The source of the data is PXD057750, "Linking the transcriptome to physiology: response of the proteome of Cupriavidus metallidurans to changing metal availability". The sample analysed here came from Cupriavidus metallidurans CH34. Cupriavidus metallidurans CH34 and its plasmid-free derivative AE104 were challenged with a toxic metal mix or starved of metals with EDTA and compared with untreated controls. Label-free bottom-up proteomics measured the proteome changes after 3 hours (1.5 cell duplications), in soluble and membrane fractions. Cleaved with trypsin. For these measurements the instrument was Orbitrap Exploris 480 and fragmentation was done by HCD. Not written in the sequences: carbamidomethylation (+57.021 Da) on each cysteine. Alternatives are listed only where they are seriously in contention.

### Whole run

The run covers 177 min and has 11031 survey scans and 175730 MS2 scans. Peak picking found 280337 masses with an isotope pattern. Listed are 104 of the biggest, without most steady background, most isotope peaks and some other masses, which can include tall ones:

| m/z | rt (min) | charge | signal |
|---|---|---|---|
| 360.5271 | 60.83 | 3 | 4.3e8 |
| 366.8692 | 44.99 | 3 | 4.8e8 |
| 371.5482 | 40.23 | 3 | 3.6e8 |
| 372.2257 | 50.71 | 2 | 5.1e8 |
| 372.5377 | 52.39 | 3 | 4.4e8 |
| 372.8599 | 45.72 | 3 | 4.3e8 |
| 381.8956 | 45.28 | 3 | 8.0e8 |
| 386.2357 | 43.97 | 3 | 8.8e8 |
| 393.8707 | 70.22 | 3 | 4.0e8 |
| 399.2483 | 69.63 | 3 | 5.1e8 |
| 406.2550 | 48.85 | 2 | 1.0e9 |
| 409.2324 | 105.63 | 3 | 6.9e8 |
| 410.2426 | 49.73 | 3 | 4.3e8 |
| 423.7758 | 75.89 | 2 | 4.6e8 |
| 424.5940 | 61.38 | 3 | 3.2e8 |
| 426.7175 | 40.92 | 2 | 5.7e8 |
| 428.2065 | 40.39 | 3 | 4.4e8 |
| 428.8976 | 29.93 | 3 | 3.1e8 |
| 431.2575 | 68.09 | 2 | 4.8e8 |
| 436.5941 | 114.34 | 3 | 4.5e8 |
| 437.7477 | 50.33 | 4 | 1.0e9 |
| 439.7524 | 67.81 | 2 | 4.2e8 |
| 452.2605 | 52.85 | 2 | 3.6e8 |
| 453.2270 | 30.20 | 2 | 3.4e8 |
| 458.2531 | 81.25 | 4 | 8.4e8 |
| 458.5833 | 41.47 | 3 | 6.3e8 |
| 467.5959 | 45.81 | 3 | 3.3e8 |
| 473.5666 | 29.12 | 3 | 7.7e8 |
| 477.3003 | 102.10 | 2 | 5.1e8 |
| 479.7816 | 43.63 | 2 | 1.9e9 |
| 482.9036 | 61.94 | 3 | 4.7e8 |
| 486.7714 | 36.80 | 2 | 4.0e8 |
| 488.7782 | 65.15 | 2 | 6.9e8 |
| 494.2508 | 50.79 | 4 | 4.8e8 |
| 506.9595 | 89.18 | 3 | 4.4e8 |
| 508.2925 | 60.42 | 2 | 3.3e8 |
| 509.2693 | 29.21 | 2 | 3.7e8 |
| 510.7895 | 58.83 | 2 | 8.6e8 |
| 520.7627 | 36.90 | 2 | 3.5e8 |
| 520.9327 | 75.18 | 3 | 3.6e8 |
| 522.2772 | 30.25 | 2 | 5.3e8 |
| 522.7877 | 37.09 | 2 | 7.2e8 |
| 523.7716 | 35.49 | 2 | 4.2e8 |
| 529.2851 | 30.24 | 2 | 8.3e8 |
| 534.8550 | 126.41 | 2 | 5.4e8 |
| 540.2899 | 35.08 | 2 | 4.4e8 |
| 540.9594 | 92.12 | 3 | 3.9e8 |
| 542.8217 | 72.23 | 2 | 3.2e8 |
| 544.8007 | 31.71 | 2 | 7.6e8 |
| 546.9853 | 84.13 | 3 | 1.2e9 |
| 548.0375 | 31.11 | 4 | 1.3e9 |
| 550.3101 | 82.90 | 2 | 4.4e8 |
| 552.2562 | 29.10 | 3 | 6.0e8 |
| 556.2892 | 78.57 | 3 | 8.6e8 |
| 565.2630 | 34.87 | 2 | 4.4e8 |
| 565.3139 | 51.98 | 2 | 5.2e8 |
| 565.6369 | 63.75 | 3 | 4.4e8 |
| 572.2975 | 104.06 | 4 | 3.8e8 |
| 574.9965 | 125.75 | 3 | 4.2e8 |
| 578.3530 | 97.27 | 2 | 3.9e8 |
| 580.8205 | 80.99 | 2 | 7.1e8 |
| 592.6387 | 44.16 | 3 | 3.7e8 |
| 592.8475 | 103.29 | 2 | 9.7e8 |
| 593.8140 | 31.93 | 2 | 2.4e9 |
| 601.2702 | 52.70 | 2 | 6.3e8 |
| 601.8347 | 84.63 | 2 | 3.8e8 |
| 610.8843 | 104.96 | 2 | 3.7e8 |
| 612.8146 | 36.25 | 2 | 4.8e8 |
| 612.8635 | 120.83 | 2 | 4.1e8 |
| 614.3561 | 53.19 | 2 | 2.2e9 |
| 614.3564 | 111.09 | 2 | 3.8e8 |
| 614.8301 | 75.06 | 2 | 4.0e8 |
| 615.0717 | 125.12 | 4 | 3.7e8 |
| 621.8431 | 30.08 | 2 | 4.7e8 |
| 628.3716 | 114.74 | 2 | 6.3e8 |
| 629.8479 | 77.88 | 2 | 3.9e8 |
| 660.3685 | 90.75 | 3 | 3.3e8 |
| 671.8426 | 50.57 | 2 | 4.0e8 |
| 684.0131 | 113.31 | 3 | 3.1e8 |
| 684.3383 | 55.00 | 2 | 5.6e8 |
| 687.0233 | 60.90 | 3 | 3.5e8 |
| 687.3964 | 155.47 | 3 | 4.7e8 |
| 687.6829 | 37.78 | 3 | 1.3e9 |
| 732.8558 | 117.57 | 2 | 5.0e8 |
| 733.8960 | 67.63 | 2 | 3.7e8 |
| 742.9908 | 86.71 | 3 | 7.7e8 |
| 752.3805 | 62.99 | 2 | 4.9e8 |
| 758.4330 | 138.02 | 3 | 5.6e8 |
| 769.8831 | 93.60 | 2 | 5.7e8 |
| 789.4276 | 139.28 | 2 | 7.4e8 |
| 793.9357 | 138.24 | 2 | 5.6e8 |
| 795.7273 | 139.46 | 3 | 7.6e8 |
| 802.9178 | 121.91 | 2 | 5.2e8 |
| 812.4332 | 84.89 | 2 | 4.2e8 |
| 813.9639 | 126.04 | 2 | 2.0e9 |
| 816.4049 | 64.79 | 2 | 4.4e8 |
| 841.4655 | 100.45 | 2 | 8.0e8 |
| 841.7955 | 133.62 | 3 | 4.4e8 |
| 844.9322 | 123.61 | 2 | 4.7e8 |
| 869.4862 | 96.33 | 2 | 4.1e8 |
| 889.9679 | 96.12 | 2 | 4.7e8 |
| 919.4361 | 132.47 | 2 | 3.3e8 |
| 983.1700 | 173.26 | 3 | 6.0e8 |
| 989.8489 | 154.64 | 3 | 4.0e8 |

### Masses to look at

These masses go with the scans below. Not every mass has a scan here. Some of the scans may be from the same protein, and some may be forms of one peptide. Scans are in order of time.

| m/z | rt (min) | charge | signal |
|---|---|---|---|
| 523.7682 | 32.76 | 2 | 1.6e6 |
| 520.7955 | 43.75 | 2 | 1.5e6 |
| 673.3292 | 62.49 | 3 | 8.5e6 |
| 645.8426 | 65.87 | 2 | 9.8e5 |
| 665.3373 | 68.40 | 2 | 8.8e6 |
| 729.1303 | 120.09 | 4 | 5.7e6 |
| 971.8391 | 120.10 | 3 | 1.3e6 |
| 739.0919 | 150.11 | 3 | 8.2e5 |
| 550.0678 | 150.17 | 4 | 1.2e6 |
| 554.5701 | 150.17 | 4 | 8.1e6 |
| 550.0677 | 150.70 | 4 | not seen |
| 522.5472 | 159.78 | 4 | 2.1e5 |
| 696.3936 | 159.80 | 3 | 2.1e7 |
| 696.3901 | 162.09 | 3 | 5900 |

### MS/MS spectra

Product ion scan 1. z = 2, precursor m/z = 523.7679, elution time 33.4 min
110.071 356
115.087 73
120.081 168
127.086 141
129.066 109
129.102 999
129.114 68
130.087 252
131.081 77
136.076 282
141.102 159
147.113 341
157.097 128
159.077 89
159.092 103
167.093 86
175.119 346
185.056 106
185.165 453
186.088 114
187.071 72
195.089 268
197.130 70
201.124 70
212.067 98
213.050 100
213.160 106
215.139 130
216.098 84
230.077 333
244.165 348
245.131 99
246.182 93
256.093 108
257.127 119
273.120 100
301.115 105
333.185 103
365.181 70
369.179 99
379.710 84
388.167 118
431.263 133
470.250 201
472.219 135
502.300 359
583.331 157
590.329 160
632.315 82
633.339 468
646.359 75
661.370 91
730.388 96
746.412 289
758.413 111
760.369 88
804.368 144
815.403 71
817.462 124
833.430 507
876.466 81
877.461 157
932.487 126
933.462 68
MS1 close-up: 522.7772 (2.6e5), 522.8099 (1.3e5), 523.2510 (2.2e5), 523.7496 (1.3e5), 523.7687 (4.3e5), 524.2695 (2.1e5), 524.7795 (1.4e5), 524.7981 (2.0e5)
First choice: NN(+0.98)AIMAGQVK (confidence 85%); alternatively N(+0.98)NAIMAGQVK (confidence 10%)
Protein: Cytochrome c553 (Rmet_0988, Q1LPQ2)
Fragment assignments (best match):
mz,ion
129.102,y1-H2O
633.339,y6
502.300,y5
147.113,y1
230.077,b2
130.087,y1-NH3
431.263,y4
932.487,y9
817.462,y8
257.127,int AGQ
388.167,int MAGQ
301.115,b3
273.120,a3
213.050,b2-NH3
212.067,b2-H2O
246.182,y2

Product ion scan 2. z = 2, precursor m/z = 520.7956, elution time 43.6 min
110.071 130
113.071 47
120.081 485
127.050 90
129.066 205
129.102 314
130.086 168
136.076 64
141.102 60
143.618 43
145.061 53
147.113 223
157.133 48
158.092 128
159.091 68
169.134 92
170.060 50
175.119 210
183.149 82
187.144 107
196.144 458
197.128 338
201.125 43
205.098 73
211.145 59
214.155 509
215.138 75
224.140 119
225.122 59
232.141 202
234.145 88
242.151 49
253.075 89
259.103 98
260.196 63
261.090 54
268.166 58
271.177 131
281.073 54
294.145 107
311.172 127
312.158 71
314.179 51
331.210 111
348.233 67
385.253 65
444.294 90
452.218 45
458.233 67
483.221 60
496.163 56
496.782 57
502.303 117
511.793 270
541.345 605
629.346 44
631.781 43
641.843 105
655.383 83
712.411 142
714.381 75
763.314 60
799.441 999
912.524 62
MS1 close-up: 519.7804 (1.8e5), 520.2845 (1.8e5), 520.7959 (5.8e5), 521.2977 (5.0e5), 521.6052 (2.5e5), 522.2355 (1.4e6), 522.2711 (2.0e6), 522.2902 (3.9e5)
First choice: QISGNPLVGR (confidence 99%)
Protein: Cytochrome c553 (Rmet_0988, Q1LPQ2)
Fragment assignments:
mz,ion
799.441,y8
541.345,y5
214.155,a2
511.793,prec-H2O++
175.119,y1
232.141,y2
712.411,y7
271.177,y5++
158.092,y1-NH3
311.172,b3-H2O
224.140,b2-H2O
331.210,y3
259.103,int SGN
127.050,int SG-H2O
444.294,y4
655.383,y6
183.149,int PL-CO
312.158,b3-NH3
912.524,y9
483.221,b5-NH3
225.122,b2-NH3
211.145,int PL
145.061,int SG
314.179,y3-NH3
242.151,b2
201.125,int IS

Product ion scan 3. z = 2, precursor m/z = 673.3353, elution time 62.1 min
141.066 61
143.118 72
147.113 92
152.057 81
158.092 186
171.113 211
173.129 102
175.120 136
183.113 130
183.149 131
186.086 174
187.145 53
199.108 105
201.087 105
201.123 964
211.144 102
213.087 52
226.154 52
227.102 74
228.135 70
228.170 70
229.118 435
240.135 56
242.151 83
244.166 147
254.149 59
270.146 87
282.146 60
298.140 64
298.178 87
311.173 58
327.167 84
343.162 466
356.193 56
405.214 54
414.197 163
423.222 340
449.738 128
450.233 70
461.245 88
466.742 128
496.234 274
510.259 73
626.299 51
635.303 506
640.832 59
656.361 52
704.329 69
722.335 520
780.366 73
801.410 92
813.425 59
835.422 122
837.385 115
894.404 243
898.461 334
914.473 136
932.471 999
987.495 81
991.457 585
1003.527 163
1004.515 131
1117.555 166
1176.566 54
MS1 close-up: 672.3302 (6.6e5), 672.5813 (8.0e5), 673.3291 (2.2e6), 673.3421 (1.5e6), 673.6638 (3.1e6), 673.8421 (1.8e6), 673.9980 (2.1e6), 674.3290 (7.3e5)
First choice: DLNAPISPDYP(+15.99)K (confidence 25%); alternatively DLNAPISP(+15.99)DYPK (confidence 10%)
Protein: Cytochrome c553 (Rmet_0988, Q1LPQ2), if the peptide is right
Fragment assignments (best match):
mz,ion
932.471,y8
201.123,a2
722.335,y6
635.303,y5
343.162,b3
229.118,b2
423.222,y3
158.092,int NA-CO
186.086,int NA
1117.555,y10
414.197,b4
914.473,y8-H2O
183.149,int PI-CO
466.742,y8++
835.422,y7
211.144,int PI
147.113,y1
298.178,int PIS
242.151,y2-H2O
510.259,int PISPD
228.135,int LN
704.329,y6-H2O
405.214,y3-H2O
213.087,int PD

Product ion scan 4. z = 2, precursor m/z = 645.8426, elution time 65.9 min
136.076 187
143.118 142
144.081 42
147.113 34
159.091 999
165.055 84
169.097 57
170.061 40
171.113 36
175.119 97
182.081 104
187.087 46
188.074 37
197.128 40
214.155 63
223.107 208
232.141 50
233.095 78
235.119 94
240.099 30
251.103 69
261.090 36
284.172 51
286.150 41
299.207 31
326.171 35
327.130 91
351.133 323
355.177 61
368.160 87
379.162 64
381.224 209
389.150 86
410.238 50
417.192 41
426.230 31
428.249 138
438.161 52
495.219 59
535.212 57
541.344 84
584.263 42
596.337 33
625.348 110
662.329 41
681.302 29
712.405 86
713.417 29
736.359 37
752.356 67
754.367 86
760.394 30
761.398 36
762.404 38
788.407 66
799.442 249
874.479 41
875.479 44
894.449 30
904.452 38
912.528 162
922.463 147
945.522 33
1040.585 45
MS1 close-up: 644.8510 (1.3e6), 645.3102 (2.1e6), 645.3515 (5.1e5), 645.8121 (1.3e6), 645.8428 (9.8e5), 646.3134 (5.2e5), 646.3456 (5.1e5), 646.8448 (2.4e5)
Against scan 2, this peptide measures about 250.09 Da heavier. The peaks in common include scan 2's y1, y2, y5, y7, y8 and y9.
First choice: SYQISGNPLVGR (confidence 99%)
Protein: Cytochrome c553 (Rmet_0988, Q1LPQ2)
Fragment assignments:
mz,ion
799.442,y8
223.107,a2
136.076,Y immonium
912.528,y9
175.119,y1
712.405,y7
541.344,y5
233.095,b2-H2O
251.103,b2
379.162,b3
232.141,y2
1040.585,y10

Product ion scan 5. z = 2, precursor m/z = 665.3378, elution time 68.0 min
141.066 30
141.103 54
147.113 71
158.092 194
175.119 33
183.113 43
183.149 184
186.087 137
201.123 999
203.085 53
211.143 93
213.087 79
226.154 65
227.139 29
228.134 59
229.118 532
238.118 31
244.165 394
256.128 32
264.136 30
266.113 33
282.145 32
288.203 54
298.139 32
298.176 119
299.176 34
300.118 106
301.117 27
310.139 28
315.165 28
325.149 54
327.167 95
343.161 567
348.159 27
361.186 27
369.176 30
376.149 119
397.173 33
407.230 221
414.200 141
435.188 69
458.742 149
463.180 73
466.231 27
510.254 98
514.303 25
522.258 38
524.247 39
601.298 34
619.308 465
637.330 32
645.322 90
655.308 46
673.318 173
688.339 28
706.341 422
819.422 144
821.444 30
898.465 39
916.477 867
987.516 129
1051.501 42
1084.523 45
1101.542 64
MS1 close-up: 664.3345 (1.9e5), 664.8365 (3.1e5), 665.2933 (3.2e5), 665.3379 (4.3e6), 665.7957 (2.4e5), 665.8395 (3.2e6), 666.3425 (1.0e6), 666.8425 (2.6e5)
First choice: DLNAPISPDYPK (confidence 99%)
Protein: Cytochrome c553 (Rmet_0988, Q1LPQ2)
Fragment assignments:
mz,ion
201.123,a2
916.477,y8
343.161,b3
229.118,b2
619.308,y5
706.341,y6
244.165,y2
407.230,y3
158.092,int NA-CO
183.149,int PI-CO
673.318,int PISPDY
458.742,y8++
819.422,y7
414.200,b4
186.087,int NA
987.516,y9
376.149,int PDY
298.176,int PIS
300.118,int SPD
510.254,int PISPD
211.143,int PI
213.087,int PD
463.180,int SPDY
147.113,y1
226.154,y2-H2O
228.134,int LN
325.149,b3-H2O
1084.523,y10-NH3
898.465,y8-H2O
522.258,y4
601.298,y5-H2O
397.173,b4-NH3
227.139,y2-NH3
315.165,a3

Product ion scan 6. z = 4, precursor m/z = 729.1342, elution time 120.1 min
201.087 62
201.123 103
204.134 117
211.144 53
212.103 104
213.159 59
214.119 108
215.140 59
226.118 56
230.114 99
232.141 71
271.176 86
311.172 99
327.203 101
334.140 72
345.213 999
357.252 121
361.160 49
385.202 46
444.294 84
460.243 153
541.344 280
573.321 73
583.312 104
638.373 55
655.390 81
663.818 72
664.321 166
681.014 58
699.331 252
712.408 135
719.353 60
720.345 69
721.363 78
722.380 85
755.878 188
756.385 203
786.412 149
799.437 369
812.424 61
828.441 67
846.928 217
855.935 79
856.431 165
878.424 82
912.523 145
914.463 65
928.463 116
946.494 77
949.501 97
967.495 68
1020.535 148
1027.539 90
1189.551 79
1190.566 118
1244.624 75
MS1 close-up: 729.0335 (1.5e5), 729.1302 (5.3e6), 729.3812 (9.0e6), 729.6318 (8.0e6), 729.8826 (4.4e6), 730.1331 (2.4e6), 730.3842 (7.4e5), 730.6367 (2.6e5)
Against scan 4, this peptide measures about 1622.84 Da heavier. Recurring here: that scan's y2, y5, y7, y8 and y9.
First choice: LAGQHQDYIYHALLSYQISGNPLVGR (confidence 99%)
Protein: Cytochrome c553 (Rmet_0988, Q1LPQ2)
Fragment assignments:
mz,ion
799.437,y8
541.344,y5
699.331,b12++
846.928,b15-H2O++
756.385,b13++ M+1
755.878,b13++
912.523,y9
712.408,y7
928.463,b16-H2O++
271.176,y5++
444.294,y4
655.390,y6
855.935,b15++
1189.551,b10
663.818,b11++
232.141,y2
812.424,b14++
638.373,y6-NH3

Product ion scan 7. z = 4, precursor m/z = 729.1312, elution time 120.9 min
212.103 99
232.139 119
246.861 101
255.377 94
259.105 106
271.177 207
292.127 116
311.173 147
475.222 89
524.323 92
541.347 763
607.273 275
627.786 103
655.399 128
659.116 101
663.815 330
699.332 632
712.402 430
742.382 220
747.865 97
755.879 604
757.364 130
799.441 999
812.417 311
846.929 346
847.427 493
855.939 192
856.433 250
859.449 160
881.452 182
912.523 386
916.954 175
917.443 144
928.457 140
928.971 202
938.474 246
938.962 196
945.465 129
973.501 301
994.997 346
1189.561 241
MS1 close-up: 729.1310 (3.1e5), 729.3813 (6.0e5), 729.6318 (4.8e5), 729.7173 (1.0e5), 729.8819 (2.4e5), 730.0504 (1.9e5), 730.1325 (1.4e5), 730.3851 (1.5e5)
The same precursor as scan 6. Shared peaks include that scan's b15++, y2, y5, y5++, y6, y7, y8 and y9.
First choice: LAGQHQDYIYHALLSYQISGNPLVGR (confidence 90%)
Protein: Cytochrome c553 (Rmet_0988, Q1LPQ2)
Fragment assignments:
mz,ion
799.441,y8
541.347,y5
699.332,b12++
755.879,b13++
847.427,b15-NH3++
712.402,y7
912.523,y9
846.929,b15-H2O++
663.815,b11++
812.417,b14++
856.433,b15++ M+1
1189.561,b10
271.177,y5++
855.939,b15++
928.457,b16-H2O++
655.399,y6
232.139,y2
292.127,int YQ
259.105,int SGN
212.103,int NP
524.323,y5-NH3

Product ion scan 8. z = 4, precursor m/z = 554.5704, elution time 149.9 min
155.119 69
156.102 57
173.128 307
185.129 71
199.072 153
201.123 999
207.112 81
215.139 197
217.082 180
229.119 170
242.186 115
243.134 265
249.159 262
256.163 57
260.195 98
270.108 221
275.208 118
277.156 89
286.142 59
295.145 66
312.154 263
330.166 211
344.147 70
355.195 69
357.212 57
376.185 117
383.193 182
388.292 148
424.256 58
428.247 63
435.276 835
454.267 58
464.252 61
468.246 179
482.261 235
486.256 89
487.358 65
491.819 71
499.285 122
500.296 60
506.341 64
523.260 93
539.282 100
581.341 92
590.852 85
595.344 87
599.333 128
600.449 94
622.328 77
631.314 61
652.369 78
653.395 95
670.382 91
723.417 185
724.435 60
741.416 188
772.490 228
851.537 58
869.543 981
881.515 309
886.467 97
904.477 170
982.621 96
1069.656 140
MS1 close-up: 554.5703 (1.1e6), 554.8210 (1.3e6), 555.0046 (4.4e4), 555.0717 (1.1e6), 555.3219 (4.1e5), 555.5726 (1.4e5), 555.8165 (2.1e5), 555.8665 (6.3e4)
First choice: ELKDIAAYIESLPGDLVLKK (confidence 99%)
Protein: Cytochrome c553 (Rmet_0988, Q1LPQ2)
Fragment assignments:
mz,ion
201.123,int SL
869.543,y8
435.276,y8++
173.128,int SL-CO
243.134,b2
312.154,int IES-H2O
249.159,int YI-CO
482.261,int PGDLV
772.490,y7
270.108,int PGD
330.166,int IES
215.139,a2
741.416,b7
723.417,b7-H2O
383.193,int LPGD
217.082,int ES
468.246,b4-H2O
904.477,b8
229.119,int DI
199.072,int ES-H2O
388.292,y3
1069.656,y10
599.333,b5
275.208,y2
242.186,int LK
886.467,b8-H2O
982.621,y9
600.449,y5
670.382,b6
277.156,int YI
486.256,b4
595.344,int PGDLVL
590.852,y11-H2O++
652.369,b6-H2O
491.819,y9++
185.129,int IA
355.195,int SLPG
487.358,y4
428.247,int KDIA
286.142,int GDL
851.537,y8-H2O
256.163,int IAA
357.212,int LKD

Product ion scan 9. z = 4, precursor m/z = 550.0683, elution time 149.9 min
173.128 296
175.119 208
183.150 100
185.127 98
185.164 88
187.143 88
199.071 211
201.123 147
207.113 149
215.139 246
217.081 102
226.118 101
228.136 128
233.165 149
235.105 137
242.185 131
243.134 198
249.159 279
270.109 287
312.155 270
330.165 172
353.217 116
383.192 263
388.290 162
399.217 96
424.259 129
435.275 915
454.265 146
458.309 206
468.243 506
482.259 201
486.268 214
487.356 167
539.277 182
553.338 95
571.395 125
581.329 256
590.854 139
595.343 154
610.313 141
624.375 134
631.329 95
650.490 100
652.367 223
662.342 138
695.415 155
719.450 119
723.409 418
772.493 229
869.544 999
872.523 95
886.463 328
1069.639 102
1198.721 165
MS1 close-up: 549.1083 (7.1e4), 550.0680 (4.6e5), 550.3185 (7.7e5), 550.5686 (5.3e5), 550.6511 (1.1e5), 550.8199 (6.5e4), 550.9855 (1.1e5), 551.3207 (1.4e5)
Against scan 8, the neutral mass is about 18.01 Da lighter. Recurring here: that scan's y3, y4, y7, y8 and y8++. Shifted by that mass: that scan's b4 to 468.243, b5 to 581.329, b6 to 652.367, b7 to 723.409, b8 to 886.463.
First choice: (-18.01)-ELKDIAAYIESLPGDLVLKK (confidence 65%)
Protein: Cytochrome c553 (Rmet_0988, Q1LPQ2), if the peptide is right
Fragment assignments:
mz,ion
869.544,y8
435.275,y8++
468.243,b4
723.409,b7
886.463,b8
173.128,int SL-CO
270.109,int PGD
312.155,int IES-H2O
383.192,int LPGD
581.329,b5
215.139,int IE-CO
772.493,y7
652.367,b6
199.071,int ES-H2O
482.259,int PGDLV
243.134,int IE
330.165,int IES
487.356,y4
388.290,y3
595.343,int PGDLVL
207.113,b2-H2O
201.123,int SL
590.854,y11-H2O++
235.105,int AY
624.375,a6
242.185,int LK
353.217,b3
217.081,int ES
185.127,int IA

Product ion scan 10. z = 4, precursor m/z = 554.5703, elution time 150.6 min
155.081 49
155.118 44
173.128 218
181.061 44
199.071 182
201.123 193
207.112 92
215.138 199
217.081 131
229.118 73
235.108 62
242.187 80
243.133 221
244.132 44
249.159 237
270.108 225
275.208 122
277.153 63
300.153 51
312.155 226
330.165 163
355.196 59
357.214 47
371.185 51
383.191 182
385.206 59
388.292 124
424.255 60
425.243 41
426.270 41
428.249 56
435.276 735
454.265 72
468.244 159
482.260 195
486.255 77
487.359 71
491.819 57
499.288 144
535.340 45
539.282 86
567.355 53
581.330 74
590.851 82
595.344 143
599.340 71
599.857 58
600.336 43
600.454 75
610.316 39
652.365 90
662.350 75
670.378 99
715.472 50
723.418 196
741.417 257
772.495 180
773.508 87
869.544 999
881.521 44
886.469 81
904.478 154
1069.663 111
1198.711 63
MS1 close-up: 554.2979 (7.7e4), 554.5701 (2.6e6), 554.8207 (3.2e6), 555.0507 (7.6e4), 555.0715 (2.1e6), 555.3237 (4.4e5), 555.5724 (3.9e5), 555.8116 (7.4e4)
The same precursor as scan 8. Recurring here: that scan's y2, y3, y4, y7, y8, y8++, y9++ and y10.
First choice: ELKDIAAYIESLPGDLVLKK (confidence 99%)
Protein: Cytochrome c553 (Rmet_0988, Q1LPQ2)
Fragment assignments:
mz,ion
869.544,y8
435.276,y8++
741.417,b7
249.159,int YI-CO
312.155,int IES-H2O
270.108,int PGD
243.133,b2
173.128,int SL-CO
215.138,a2
482.260,int PGDLV
201.123,int SL
199.071,int ES-H2O
383.191,int LPGD
772.495,y7
330.165,int IES
468.244,b4-H2O
904.478,b8
595.344,int PGDLVL
217.081,int ES
388.292,y3
275.208,y2
1069.663,y10
670.378,b6
207.112,int AY-CO
652.365,b6-H2O
590.851,y11-H2O++
886.469,b8-H2O
242.187,int LK
486.255,b4
581.330,b5-H2O
229.118,int DI
487.359,y4
599.340,b5
1198.711,y11
277.153,int YI
235.108,int AY
355.196,int SLPG
385.206,int GDLV
599.857,y11++
491.819,y9++
428.249,int KDIA
715.472,y6
155.081,int PG
357.214,int LKD
535.340,y10++
426.270,y8-H2O++

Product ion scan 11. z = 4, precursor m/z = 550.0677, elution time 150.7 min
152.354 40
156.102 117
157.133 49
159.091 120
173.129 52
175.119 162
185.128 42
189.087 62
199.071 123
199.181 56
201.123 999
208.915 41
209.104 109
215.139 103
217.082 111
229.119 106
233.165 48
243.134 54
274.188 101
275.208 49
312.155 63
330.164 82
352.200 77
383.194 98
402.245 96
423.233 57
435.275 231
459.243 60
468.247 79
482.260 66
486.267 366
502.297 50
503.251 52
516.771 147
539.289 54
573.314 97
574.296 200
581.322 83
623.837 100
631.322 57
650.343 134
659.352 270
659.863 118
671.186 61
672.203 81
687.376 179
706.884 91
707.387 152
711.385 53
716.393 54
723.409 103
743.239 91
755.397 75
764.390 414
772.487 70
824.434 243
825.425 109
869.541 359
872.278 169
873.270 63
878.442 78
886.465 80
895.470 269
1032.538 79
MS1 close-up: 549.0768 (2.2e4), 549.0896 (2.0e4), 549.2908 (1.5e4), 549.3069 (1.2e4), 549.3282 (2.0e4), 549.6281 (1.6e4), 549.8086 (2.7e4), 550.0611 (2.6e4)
First choice: ELKDIAAYIES(-18.01)LPGDLVLKK (confidence 15%); alternatively ELKD(-18.01)IAAYIESLPGDLVLKK (confidence 10%); alternatively ELKDIAAYIE(-18.01)SLPGDLVLKK (confidence 10%)
Protein: Cytochrome c553 (Rmet_0988, Q1LPQ2), if the peptide is right
Fragment assignments (best match):
mz,ion
869.541,y8
435.275,y8++
723.409,b7-H2O
215.139,a2
581.322,b5-H2O
886.465,b8-H2O
468.247,b4-H2O
772.487,y7
243.134,b2
275.208,y2

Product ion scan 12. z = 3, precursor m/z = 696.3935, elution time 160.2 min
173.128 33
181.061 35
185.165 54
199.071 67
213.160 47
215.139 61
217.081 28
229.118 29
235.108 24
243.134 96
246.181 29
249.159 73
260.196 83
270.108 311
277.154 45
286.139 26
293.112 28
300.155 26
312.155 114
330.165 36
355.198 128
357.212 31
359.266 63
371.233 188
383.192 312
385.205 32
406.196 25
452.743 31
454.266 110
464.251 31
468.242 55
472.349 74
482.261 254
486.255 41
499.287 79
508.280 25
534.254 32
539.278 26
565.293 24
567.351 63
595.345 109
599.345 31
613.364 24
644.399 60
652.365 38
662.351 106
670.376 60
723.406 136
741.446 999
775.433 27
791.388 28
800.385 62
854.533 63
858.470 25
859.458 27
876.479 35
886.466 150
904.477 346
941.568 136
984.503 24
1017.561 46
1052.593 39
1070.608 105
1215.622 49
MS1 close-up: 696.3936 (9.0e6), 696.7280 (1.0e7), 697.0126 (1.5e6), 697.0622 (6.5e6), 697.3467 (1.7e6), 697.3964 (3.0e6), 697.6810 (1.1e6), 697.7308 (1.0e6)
Compared with scan 10, the neutral mass is about 128.09 Da lighter. Shared peaks include that scan's b2, b4, b5, b6 and b8. Shifted by that mass: that scan's y3 to 260.196 (y2 here), y4 to 359.266 (y3 here), y7 to 644.399 (y6 here), y8 to 741.446 (y7 here), y10 to 941.568 (y9 here).
First choice: ELKDIAAYIESLPGDLVLK (confidence 99%)
Protein: Cytochrome c553 (Rmet_0988, Q1LPQ2)
Fragment assignments:
mz,ion
741.446,y7
904.477,b8
383.192,int LPGD
270.108,int PGD
482.261,int PGDLV
371.233,b3
886.466,b8-H2O
723.406,b7-H2O
941.568,y9
355.198,int SLPG
312.155,int IES-H2O
595.345,int PGDLVL
1070.608,y10
243.134,b2
260.196,y2
472.349,y4
249.159,int YI-CO
199.071,int ES-H2O
359.266,y3
854.533,y8
215.139,a2
644.399,y6
670.376,b6
468.242,b4-H2O
185.165,int LV-CO
1215.622,b11-H2O
213.160,int LV
1017.561,b9
277.154,int YI
486.255,b4
1052.593,y10-H2O
652.365,b6-H2O
330.165,int IES
876.479,a8
385.205,int GDLV
452.743,b8++
599.345,b5
357.212,int LKD
229.118,int DI
217.081,int ES
286.139,int GDL
300.155,int DIA
406.196,int YIE
235.108,int AY
565.293,b10-NH3++

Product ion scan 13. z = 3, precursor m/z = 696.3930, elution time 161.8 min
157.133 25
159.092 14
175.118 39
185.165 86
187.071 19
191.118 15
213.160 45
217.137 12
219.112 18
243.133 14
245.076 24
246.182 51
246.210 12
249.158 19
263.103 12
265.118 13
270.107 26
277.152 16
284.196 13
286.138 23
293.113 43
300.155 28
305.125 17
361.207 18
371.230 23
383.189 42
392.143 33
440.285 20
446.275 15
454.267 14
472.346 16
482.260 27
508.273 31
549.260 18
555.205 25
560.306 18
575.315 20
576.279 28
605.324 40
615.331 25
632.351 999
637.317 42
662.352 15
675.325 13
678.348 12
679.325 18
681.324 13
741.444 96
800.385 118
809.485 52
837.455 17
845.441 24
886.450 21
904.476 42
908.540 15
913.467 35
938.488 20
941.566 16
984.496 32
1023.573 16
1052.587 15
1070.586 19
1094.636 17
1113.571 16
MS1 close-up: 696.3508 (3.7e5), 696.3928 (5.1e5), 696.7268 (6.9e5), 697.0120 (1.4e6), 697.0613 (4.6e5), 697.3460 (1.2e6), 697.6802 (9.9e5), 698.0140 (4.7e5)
The same precursor as scan 12, but 2 min later. Recurring here: scan 12's b2, b3, b8, y4, y7 and y9.
First choice: ELKDIAAYIESLPGDLVLK (confidence 90%)
Protein: Cytochrome c553 (Rmet_0988, Q1LPQ2)
Fragment assignments:
mz,ion
741.444,y7
904.476,b8
371.230,b3
886.450,b8-H2O
472.346,y4
941.566,y9
1052.587,y10-H2O
243.133,b2
Apparently also in the isolation window: VLAFEDLGMEAIYEFDVK, charge 3, m/z 697.01; its peaks: b2 213.160, y2 246.182, b3 284.196, y3 361.207, y4 508.273, b5 560.306, y5 637.317, y6 800.385, b8 845.441, y7 913.467, y8 984.496

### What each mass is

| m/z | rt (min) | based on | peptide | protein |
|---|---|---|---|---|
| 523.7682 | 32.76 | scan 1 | NN(+0.98)AIMAGQVK (site uncertain) | Cytochrome c553 (Q1LPQ2) |
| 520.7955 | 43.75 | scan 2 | QISGNPLVGR | Cytochrome c553 (Q1LPQ2) |
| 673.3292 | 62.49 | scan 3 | DLNAPISPDYP(+15.99)K (only a guess) | Cytochrome c553 (Q1LPQ2), if the peptide is right |
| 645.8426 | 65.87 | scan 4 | SYQISGNPLVGR | Cytochrome c553 (Q1LPQ2) |
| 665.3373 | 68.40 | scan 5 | DLNAPISPDYPK | Cytochrome c553 (Q1LPQ2) |
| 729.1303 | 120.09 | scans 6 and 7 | LAGQHQDYIYHALLSYQISGNPLVGR | Cytochrome c553 (Q1LPQ2) |
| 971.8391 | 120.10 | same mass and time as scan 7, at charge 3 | LAGQHQDYIYHALLSYQISGNPLVGR | Cytochrome c553 (Q1LPQ2) |
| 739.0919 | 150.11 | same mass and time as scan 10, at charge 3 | ELKDIAAYIESLPGDLVLKK | Cytochrome c553 (Q1LPQ2) |
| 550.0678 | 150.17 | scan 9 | (-18.01)-ELKDIAAYIESLPGDLVLKK (uncertain) | Cytochrome c553 (Q1LPQ2), if the peptide is right |
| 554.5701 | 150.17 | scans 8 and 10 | ELKDIAAYIESLPGDLVLKK | Cytochrome c553 (Q1LPQ2) |
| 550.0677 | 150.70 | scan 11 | ELKDIAAYIES(-18.01)LPGDLVLKK (only a guess) | Cytochrome c553 (Q1LPQ2), if the peptide is right |
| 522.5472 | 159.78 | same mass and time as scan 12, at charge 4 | ELKDIAAYIESLPGDLVLK | Cytochrome c553 (Q1LPQ2) |
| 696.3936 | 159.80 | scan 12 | ELKDIAAYIESLPGDLVLK | Cytochrome c553 (Q1LPQ2) |
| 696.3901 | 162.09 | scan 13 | ELKDIAAYIESLPGDLVLK | Cytochrome c553 (Q1LPQ2) |

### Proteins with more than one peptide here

- Scans 1, 2, 4, 5, 6, 7, 8, 10, 12 and 13: 7 peptides of Cytochrome c553 (Rmet_0988, Q1LPQ2). These scans cover residues 47-94 and 113-132 of its 132 residues. Scans 3, 9 and 11 may belong here too.